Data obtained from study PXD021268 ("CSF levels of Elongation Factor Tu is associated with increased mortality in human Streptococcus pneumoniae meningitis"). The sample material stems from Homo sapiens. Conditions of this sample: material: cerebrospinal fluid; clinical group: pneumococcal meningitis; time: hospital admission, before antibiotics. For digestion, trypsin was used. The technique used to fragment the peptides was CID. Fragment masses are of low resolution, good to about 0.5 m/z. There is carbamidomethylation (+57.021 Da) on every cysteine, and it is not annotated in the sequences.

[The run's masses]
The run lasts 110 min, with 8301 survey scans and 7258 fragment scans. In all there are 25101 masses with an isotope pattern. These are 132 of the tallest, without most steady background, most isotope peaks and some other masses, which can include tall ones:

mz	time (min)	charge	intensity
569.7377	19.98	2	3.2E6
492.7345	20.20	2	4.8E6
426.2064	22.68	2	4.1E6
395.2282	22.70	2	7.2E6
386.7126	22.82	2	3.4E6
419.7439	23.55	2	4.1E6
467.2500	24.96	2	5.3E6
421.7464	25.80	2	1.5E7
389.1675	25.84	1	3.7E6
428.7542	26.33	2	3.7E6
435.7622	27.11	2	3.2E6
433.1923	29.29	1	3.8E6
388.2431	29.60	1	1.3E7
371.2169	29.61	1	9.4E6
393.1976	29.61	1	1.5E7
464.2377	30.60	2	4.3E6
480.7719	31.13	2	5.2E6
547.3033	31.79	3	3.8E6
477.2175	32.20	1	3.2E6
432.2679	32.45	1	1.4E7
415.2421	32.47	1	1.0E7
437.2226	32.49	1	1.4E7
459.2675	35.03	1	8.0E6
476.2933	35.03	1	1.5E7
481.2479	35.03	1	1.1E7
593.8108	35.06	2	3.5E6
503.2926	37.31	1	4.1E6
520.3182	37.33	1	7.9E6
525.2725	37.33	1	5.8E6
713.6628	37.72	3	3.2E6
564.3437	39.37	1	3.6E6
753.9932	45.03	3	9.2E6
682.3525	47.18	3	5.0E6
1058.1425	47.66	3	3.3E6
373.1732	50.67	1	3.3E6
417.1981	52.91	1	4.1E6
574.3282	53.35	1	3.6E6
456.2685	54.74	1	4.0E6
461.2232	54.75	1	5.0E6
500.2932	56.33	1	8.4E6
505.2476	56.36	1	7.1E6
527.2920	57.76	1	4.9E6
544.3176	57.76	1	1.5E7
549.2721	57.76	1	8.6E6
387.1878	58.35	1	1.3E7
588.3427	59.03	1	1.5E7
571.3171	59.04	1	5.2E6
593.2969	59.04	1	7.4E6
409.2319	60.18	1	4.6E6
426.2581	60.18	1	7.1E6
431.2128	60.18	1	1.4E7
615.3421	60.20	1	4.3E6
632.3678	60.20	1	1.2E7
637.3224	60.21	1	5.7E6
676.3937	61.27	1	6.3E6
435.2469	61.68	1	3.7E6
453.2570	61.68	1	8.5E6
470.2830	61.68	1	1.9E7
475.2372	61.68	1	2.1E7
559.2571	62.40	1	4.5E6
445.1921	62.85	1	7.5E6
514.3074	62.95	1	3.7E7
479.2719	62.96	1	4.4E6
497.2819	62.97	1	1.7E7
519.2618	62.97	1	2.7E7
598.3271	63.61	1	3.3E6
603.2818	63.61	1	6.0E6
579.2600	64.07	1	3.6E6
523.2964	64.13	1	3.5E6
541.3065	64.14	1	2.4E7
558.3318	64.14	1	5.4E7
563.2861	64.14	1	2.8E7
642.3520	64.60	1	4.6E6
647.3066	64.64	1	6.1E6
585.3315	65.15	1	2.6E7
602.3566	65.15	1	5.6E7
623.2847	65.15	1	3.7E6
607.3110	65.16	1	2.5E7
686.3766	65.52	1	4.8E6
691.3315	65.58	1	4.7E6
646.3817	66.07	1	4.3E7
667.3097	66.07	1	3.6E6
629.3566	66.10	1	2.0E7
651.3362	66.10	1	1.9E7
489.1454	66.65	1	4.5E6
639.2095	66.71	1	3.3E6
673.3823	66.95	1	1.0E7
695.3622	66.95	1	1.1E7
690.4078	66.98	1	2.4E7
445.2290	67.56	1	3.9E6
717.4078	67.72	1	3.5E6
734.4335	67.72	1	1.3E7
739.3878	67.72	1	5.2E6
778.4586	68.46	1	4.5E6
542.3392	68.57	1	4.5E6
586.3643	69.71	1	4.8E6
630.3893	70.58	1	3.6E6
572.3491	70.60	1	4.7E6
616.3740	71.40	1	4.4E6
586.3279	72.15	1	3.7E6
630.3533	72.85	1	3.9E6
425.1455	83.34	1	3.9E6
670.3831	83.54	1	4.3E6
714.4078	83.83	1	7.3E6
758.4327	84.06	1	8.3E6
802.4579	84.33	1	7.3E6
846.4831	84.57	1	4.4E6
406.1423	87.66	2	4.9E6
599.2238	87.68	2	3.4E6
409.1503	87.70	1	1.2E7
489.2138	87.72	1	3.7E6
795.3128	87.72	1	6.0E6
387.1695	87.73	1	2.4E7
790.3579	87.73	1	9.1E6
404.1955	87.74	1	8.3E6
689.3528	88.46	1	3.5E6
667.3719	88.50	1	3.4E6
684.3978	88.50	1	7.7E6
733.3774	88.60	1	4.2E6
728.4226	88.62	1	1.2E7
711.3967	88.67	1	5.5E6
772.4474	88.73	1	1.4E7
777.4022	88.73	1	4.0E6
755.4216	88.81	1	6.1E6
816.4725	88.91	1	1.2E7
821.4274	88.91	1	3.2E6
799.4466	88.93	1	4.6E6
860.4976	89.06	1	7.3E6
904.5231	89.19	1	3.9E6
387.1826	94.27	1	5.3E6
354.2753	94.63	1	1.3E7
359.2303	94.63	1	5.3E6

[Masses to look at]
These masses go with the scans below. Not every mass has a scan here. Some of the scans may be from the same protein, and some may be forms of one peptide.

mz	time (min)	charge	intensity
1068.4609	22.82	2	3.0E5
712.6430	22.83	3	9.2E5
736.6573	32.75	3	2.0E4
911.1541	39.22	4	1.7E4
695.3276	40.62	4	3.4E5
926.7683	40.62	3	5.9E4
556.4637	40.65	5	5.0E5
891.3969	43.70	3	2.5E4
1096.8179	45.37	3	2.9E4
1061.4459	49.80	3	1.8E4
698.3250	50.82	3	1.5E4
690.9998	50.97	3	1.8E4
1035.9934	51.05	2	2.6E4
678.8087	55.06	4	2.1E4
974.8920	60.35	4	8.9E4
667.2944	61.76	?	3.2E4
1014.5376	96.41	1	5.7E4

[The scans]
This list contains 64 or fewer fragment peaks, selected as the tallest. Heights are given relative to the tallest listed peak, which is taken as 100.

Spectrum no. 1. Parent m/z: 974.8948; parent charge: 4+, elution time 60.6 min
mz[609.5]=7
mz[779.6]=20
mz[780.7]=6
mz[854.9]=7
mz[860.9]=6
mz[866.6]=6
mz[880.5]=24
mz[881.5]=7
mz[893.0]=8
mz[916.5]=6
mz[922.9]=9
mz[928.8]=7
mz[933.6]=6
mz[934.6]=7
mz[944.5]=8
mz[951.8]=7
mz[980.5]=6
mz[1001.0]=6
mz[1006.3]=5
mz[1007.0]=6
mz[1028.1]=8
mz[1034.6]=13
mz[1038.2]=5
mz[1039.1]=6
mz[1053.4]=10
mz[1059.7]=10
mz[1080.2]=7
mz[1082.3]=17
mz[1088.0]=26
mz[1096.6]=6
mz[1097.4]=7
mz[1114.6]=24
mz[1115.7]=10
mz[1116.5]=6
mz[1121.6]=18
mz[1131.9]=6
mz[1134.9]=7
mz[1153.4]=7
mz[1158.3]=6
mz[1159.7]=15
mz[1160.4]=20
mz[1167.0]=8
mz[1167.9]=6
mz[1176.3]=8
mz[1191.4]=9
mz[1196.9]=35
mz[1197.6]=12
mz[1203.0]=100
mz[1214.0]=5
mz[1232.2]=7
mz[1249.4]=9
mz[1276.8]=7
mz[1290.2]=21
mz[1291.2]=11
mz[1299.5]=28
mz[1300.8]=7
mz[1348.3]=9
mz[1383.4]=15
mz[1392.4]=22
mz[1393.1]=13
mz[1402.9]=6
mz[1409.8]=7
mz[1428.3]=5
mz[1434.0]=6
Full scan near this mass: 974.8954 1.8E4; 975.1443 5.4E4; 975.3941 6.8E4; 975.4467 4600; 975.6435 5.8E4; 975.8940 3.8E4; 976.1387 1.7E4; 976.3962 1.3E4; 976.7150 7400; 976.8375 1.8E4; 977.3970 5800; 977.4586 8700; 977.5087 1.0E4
Marked peaks:
779.6	y7+
880.5	y8+
1114.6	y10+
1300.8	y11+
1159.7	y31+++
1191.4	b21++
1299.5	b23++
1392.4	b24++
933.6	y9-H2O+
1096.6	y10-H2O+
1290.2	b23-H2O++
1196.9	y32-H2O+++ or y32-NH3+++
780.7	y7+ M+1
881.5	y8+ M+1
Proposed sequence: YQEDTCYGDAGSAFAVHDLEEDTWYATGILSFDK with a sodium ion in place of a proton (+21.982 Da); the site is not settled, 0.40

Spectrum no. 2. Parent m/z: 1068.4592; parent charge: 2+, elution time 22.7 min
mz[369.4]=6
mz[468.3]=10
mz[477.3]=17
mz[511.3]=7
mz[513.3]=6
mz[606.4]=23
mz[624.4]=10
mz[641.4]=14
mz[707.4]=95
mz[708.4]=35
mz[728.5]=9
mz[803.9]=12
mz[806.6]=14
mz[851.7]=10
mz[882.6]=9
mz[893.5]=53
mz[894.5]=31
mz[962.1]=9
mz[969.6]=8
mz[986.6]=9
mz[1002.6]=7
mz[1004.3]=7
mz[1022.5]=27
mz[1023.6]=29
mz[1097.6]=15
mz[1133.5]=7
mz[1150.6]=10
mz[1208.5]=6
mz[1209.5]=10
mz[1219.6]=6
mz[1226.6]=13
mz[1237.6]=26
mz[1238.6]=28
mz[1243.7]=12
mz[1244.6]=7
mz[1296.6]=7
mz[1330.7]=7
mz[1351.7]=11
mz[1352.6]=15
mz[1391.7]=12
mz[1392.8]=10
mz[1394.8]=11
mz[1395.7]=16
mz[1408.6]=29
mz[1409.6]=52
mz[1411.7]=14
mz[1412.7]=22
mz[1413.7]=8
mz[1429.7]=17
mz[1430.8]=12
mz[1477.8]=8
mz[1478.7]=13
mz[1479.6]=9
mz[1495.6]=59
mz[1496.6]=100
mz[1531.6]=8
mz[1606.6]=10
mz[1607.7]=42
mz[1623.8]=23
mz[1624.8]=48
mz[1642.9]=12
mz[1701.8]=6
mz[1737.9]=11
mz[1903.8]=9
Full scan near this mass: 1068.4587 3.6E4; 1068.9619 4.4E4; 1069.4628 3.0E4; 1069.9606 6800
Marked peaks:
477.3	y4+
606.4	y5+
707.4	y6+
806.6	y7+
893.5	y8+
1022.5	y9+
1150.6	y10+
1237.6	y11+
1351.7	y12+
1408.6	y13+
1495.6	y14+
1623.8	y15+
513.3	b5+
641.4	b6+
728.5	b7+
986.6	b10+
1243.7	b12+
1330.7	b13+
1429.7	b14+
1133.5	y10-NH3+
1219.6	y11-H2O+
1391.7	y13-NH3+
1478.7	y14-NH3+
624.4	b6-NH3+
882.6	b9-NH3+
1097.6	b11-NH3+
1226.6	b12-NH3+
1411.7	b14-H2O+
1412.7	b14-NH3+
708.4	y6+ M+1
894.5	y8+ M+1
1244.6	b12+ M+1
1392.8	y13-NH3+ M+1
1413.7	b14-NH3+ M+1
1430.8	b14+ M+1
1479.6	y14-NH3+ M+1
Proposed sequence: VDNALQSGNSQESVTEQDSK, 0.99

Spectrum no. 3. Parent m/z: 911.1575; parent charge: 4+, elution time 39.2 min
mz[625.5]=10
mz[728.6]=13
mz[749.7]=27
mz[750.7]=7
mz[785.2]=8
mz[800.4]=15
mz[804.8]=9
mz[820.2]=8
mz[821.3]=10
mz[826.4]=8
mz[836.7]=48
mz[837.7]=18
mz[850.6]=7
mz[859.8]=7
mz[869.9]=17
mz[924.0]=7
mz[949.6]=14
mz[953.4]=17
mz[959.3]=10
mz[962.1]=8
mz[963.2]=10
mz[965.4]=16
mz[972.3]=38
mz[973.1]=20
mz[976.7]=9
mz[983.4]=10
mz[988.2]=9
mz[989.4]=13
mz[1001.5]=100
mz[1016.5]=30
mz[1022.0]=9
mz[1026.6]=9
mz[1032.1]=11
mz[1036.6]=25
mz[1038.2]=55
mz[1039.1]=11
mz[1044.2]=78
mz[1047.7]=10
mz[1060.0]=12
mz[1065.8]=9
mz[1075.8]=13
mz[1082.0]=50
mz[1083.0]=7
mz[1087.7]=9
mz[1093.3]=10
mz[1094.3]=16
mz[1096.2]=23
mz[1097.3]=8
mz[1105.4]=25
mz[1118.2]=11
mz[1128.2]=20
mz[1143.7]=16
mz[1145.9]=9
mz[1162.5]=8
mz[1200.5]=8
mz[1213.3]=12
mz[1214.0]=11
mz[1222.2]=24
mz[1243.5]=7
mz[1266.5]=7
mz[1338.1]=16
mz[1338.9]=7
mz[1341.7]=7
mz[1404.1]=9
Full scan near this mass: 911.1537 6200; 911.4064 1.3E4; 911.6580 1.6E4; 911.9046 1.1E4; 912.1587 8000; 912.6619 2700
Marked peaks:
749.7	y7+
836.7	y8+
949.6	y9+
1036.6	y10+
1200.5	y22++
953.4	y26+++
972.3	y27+++
1001.5	y28+++
1044.2	y29+++
1082.0	y30+++
1143.7	y32+++
728.6	b7+
1243.5	b12+
1060.0	b20++
1128.2	b21++
1222.2	b23++
1213.3	b23-H2O++
750.7	y7+ M+1
837.7	y8+ M+1
Proposed sequence: VDNALQSGNSQESVTEQDSKDSTYSLSSTLTLSK + a sodium ion in place of a proton (+21.982 Da) (site open), 0.40

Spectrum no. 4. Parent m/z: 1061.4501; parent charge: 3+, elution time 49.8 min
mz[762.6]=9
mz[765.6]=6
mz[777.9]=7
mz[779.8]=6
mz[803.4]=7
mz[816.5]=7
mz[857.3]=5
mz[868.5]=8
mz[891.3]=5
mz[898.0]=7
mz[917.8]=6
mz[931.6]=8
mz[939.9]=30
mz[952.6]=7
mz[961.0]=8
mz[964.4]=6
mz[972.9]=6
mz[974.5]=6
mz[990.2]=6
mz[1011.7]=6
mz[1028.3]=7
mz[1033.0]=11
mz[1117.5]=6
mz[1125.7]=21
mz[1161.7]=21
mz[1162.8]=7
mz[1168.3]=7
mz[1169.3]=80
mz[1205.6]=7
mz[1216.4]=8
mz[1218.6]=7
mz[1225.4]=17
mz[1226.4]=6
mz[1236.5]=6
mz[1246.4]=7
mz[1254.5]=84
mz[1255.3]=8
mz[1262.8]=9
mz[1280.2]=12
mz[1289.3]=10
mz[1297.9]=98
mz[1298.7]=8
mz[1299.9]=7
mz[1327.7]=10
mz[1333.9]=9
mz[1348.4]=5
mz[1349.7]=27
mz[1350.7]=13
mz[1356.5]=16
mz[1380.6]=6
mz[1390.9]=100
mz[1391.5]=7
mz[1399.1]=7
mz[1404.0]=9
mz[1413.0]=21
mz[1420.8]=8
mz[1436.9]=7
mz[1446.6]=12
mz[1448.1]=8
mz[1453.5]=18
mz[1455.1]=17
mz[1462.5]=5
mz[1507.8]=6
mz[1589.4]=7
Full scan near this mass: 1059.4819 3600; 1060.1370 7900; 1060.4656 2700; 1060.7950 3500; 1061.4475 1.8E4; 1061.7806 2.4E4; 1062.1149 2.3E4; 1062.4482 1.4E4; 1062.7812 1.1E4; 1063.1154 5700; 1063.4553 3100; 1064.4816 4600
Marked peaks:
931.6	y8+
1161.7	y10+
1262.8	y11+
1349.7	y12+
1420.8	y13+
1507.8	y14+
1125.7	y21++
1169.3	y22++
1254.5	y24++
1297.9	y25++
1390.9	y26++
1455.1	y27++
1327.7	b12+
961.0	b18++
1356.5	b25++
1413.0	b26++
1453.5	b27-H2O++
1162.8	y10+ M+1
1350.7	y12+ M+1
Proposed sequence: CNQWSGLSEGSVTCSSASTTEDCIALVLK with a sodium ion in place of a proton (+21.982 Da) (unlocalised), 0.90

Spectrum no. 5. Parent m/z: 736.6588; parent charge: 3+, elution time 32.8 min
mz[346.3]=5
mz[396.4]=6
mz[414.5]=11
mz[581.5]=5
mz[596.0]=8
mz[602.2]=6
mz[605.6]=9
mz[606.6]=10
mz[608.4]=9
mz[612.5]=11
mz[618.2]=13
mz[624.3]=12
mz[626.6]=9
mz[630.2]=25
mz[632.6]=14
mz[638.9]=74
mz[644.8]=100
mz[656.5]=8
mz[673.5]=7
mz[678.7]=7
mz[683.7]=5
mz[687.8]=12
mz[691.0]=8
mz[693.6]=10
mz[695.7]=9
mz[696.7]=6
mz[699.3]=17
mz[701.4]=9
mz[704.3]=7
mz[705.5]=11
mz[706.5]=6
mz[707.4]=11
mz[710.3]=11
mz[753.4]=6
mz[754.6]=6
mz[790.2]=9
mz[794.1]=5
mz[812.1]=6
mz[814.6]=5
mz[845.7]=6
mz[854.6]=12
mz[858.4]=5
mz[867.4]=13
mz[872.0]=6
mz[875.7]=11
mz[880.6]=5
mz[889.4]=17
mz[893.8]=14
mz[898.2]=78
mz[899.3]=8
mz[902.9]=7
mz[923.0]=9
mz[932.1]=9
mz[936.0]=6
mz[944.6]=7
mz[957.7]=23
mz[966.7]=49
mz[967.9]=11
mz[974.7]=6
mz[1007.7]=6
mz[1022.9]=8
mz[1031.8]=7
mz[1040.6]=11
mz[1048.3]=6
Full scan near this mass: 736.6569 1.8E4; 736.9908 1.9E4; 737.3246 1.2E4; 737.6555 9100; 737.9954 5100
Marked peaks:
346.3	y3+
705.5	y6+
790.2	y14++
854.6	y15++
898.2	y16++
966.7	y17++
644.8	y17+++
1048.3	y18++
699.3	y18+++
414.5	b3+
701.4	b6+
867.4	b15++
932.1	b16++
1031.8	b18++
638.9	y17-H2O+++
396.4	b3-H2O+
923.0	b16-H2O++
706.5	y6+ M+1
Proposed sequence: LYHSEAFTVNFGDTEEAKK, carrying a sodium ion in place of a proton (+21.982 Da) at an undetermined site, 0.90

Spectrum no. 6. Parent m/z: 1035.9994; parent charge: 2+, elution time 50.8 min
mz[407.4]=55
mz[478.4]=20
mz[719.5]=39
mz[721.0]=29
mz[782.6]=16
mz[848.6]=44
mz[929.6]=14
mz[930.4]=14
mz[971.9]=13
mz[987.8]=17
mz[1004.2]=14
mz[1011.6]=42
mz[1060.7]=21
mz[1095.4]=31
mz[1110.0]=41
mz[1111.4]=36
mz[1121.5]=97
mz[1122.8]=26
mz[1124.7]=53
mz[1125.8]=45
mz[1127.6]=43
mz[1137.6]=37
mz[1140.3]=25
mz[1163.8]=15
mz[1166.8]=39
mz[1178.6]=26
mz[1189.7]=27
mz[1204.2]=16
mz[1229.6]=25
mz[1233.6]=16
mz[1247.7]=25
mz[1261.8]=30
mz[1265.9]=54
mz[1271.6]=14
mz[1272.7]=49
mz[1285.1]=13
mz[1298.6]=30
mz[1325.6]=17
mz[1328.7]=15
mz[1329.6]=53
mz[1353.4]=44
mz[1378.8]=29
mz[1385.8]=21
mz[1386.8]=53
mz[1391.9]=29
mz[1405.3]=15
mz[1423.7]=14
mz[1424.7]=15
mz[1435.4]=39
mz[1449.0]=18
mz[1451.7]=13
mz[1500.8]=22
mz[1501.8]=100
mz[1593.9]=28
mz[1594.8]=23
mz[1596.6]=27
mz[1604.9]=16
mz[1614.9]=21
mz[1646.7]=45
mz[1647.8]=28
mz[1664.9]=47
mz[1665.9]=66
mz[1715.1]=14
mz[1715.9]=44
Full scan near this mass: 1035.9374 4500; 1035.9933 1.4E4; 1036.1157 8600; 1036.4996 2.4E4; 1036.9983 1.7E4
Marked peaks:
407.4	y3+
478.4	y4+
719.5	y7+
848.6	y8+
1011.6	y9+
1124.7	y10+
1271.6	y11+
1328.7	y12+
1385.8	y13+
1500.8	y14+
1715.1	y16+
1060.7	b11+
1423.7	b14+
1593.9	b16+
1664.9	b17+
782.6	b9-H2O+
929.6	b10-H2O+
1125.8	y10+ M+1
1424.7	b14+ M+1
1594.8	b16+ M+1
Proposed sequence: ADAVTLDGGFIYEAGLAPYK, 0.99

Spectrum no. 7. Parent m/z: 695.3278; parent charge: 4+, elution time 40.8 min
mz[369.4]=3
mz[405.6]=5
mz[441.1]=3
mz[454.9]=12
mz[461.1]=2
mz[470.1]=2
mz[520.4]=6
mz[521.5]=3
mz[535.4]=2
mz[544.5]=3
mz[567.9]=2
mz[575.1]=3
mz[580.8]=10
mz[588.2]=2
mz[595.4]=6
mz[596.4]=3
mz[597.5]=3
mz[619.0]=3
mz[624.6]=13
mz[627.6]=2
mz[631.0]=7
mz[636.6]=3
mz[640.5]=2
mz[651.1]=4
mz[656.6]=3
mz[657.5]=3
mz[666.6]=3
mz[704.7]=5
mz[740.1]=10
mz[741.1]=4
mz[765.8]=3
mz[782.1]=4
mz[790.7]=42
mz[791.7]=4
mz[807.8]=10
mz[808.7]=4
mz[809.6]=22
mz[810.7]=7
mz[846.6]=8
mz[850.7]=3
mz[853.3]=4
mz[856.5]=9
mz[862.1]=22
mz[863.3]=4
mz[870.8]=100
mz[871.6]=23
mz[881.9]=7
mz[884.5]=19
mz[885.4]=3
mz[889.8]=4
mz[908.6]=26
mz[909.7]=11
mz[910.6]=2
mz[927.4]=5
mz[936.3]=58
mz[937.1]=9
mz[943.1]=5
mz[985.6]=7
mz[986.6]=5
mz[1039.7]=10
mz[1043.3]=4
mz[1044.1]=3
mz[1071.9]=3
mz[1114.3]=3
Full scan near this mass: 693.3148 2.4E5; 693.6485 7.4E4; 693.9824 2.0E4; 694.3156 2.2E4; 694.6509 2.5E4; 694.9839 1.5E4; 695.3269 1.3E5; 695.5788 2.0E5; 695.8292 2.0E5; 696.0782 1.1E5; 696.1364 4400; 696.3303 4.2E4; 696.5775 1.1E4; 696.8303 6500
Marked peaks:
535.4	y4+
636.6	y5+
740.1	y12++
790.7	y13++
870.8	y14++
580.8	y14+++
936.3	y15++
624.6	y15+++
985.6	y16++
1043.3	y17++
856.5	y21+++
369.4	b3+
595.4	b5+
809.6	b7+
908.6	b8+
454.9	b8++
1039.7	b9+
943.1	b16++
810.7	b7+ M+1
909.7	b8+ M+1
Proposed sequence: LVRPEVDVMCTAFHDNEETFLKK, 0.99

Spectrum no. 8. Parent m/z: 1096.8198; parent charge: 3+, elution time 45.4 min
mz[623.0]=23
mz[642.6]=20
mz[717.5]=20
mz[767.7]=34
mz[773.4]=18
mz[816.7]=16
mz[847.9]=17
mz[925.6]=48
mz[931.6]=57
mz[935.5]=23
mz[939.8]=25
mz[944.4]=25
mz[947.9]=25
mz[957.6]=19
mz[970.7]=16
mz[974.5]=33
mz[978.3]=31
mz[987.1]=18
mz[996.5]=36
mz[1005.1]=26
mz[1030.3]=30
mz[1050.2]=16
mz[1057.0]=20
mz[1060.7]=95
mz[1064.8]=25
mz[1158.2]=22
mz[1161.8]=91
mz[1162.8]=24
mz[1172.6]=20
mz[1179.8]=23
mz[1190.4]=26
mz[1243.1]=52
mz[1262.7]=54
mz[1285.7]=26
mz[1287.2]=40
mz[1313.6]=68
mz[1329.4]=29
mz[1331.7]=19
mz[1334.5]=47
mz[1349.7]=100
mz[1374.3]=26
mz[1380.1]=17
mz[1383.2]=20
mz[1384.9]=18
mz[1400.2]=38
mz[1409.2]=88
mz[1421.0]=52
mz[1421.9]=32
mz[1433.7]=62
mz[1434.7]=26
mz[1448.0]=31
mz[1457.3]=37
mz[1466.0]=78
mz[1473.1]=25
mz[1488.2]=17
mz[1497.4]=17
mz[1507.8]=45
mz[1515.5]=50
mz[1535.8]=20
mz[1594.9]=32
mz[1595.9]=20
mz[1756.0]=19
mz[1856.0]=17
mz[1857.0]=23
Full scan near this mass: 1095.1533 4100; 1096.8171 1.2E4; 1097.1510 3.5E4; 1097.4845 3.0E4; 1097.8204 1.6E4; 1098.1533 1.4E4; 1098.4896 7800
Relative to scan 4, the neutral mass is about 106.11 Da heavier. Shared peaks include scan 4's y8+, y10+, y11+, y12+, y13+ and y14+. Moved by the same mass, divided by the ion's charge: that scan's b12+ to 1433.7 (b13+ here), b25++ to 1409.2 (b26++ here), b26++ to 1466.0 (b27++ here).
Marked peaks:
816.7	y7+
931.6	y8+
1060.7	y9+
1161.8	y10+
1262.7	y11+
1349.7	y12+
1421.0	y13+
1507.8	y14+
1594.9	y15+
1856.0	y17+
978.3	y18++
1050.2	y20++
1158.2	y22++
1243.1	y24++
1380.1	y26++
974.5	b8+
1433.7	b13+
847.9	b15++
970.7	b18++
1064.8	b20++
1179.8	b22++
1409.2	b26++
1466.0	b27++
1515.5	b28++
957.6	b8-NH3+
1172.6	b10-H2O+
1005.1	b19-H2O++
1400.2	b26-H2O++
717.5	b5+ or b13++
1162.8	y10+ M+1
1421.9	y13+ M+1
1434.7	b13+ M+1
1595.9	y15+ M+1
1857.0	y17+ M+1
Proposed sequence: KCNQWSGLSEGSVTCSSASTTEDCIALVLK, 0.99

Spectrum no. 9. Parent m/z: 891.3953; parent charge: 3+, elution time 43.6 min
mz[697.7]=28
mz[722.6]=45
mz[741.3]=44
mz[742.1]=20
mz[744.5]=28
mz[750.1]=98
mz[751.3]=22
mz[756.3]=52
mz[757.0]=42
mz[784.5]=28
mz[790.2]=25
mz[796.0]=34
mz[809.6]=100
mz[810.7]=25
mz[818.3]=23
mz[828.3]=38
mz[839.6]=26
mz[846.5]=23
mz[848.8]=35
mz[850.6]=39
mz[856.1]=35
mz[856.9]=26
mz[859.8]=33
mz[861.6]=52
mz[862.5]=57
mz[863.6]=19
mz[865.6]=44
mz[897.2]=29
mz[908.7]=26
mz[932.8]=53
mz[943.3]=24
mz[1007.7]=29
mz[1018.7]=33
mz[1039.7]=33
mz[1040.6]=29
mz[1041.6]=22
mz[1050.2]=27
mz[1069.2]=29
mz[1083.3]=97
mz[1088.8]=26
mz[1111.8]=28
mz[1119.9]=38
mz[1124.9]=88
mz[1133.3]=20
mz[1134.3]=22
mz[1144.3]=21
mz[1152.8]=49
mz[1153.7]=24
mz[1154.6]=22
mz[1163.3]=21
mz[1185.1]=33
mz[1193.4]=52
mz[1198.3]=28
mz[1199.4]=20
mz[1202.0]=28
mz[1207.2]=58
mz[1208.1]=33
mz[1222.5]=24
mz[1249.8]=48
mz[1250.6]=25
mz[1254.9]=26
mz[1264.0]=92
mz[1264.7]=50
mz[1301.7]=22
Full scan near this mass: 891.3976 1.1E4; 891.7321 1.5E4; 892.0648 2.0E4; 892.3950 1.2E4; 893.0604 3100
Relative to scan 7, the neutral mass is about 106.12 Da lighter. Recurring here: scan 7's b7+, b8+ and b16++. Shifted by that mass, divided by the ion's charge: scan 7's y16++ to 932.8 (y15++ here).
Marked peaks:
1301.7	y10+
932.8	y15++
1152.8	y19++
809.6	b7+
908.7	b8+
828.3	b14++
943.3	b16++
1018.7	b17++
1083.3	b18++
722.6	b18+++
756.3	b19+++
1207.2	b20++
1264.0	b21++
1039.7	y17++ or b9+
810.7	b7+ M+1
Proposed sequence: LVRPEVDVMCTAFHDNEETFLK with a sodium ion in place of a proton (+21.982 Da) (unlocalised), 0.90

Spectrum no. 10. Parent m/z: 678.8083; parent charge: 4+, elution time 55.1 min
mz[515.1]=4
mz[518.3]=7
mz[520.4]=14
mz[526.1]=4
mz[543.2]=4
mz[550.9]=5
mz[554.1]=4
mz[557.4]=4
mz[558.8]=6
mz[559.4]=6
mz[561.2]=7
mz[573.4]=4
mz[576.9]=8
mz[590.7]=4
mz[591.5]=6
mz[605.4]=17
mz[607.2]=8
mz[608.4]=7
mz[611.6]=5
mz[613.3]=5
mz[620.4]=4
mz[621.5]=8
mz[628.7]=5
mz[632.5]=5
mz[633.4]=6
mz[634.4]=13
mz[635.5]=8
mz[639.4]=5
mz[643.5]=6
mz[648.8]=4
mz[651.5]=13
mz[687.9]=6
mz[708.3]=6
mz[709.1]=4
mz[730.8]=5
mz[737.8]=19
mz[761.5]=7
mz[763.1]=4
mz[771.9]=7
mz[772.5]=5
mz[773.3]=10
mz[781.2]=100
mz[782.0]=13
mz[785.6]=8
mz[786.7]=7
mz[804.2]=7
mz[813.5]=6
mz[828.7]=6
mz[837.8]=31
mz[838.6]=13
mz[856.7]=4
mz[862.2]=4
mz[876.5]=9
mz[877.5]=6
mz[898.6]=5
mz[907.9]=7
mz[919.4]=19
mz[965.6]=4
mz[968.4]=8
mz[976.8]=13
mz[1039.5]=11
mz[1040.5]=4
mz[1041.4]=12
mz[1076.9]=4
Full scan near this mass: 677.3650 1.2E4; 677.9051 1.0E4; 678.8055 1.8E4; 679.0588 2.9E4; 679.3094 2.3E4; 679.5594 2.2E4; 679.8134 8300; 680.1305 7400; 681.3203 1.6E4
Marked peaks: none made
Proposed sequence: no peptide assigned

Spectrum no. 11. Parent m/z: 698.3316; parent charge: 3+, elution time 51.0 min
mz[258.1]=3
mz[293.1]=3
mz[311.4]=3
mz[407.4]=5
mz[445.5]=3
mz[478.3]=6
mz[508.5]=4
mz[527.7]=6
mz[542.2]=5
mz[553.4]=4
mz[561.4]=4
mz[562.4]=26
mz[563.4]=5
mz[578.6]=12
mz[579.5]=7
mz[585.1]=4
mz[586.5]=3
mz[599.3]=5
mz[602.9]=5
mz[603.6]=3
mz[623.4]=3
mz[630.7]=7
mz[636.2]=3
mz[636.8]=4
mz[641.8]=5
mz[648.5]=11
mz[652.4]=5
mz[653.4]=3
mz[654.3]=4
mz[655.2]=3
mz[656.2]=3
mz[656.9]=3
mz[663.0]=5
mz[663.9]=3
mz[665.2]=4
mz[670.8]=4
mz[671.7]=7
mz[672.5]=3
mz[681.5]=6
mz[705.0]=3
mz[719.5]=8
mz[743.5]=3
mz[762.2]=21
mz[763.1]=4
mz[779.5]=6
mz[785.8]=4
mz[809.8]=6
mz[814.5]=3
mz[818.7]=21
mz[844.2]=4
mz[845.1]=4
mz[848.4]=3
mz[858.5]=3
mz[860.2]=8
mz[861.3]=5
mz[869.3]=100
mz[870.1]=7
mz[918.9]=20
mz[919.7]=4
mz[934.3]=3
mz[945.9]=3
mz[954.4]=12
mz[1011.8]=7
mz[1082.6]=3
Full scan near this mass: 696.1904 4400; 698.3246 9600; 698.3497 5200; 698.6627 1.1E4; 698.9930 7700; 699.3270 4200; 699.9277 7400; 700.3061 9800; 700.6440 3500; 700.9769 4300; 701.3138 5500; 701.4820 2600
Against scan 6, the neutral mass is about 21.99 Da heavier. The peaks in common include that scan's y3+, y4+ and y7+. Moved by the same mass: scan 6's b11+ to 1082.6.
Marked peaks:
407.4	y3+
478.3	y4+
648.5	y6+
719.5	y7+
762.2	y14++
818.7	y15++
869.3	y16++
918.9	y17++
954.4	y18++
258.1	b3+
1082.6	b11+
860.2	y16-H2O++
553.4	b6-H2O+
Proposed sequence: ADAVTLDGGFIYEAGLAPYK with a sodium ion in place of a proton (+21.982 Da); the site is not settled, 0.90

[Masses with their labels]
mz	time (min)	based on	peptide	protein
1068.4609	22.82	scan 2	VDNALQSGNSQESVTEQDSK	Immunoglobulin kappa light chain (P0DOX7) (or a close relative)
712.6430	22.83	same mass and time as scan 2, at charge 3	VDNALQSGNSQESVTEQDSK	Immunoglobulin kappa light chain (P0DOX7) (or a close relative)
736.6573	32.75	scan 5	LYHSEAFTVNFGDTEEAKK with a sodium ion in place of a proton (+21.982 Da) (unlocalised)	SERPINA1
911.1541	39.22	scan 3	VDNALQSGNSQESVTEQDSKDSTYSLSSTLTLSK and a sodium ion in place of a proton (+21.982 Da), position not fixed by the fragments (only a guess)	Immunoglobulin kappa light chain (P0DOX7) (or a close relative), if the peptide is right
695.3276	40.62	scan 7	LVRPEVDVMCTAFHDNEETFLKK	ALB
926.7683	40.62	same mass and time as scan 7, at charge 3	LVRPEVDVMCTAFHDNEETFLKK	ALB
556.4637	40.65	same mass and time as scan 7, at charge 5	LVRPEVDVMCTAFHDNEETFLKK	ALB
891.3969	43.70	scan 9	LVRPEVDVMCTAFHDNEETFLK + a sodium ion in place of a proton (+21.982 Da) (site open)	ALB
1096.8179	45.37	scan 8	KCNQWSGLSEGSVTCSSASTTEDCIALVLK	LTF
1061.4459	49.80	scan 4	CNQWSGLSEGSVTCSSASTTEDCIALVLK plus a sodium ion in place of a proton (+21.982 Da), site not determined	LTF
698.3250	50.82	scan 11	ADAVTLDGGFIYEAGLAPYK and a sodium ion in place of a proton (+21.982 Da), position not fixed by the fragments	LTF
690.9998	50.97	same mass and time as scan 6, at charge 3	ADAVTLDGGFIYEAGLAPYK	LTF
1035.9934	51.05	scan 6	ADAVTLDGGFIYEAGLAPYK	LTF
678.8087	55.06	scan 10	unlabelled	-
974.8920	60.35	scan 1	YQEDTCYGDAGSAFAVHDLEEDTWYATGILSFDK, carrying a sodium ion in place of a proton (+21.982 Da) at an undetermined site (only a guess)	HP, if the peptide is right
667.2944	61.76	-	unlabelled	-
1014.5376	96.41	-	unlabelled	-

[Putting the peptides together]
- Scans 4, 6, 8 and 11: 3 peptides of Lactotransferrin (LTF, P02788). These scans cover residues 73-92 and 376-405 of its 710 residues.
- Scans 7 and 9: 2 peptides of Albumin (ALB, P02768). These scans cover residues 139-161 of its 609 residues.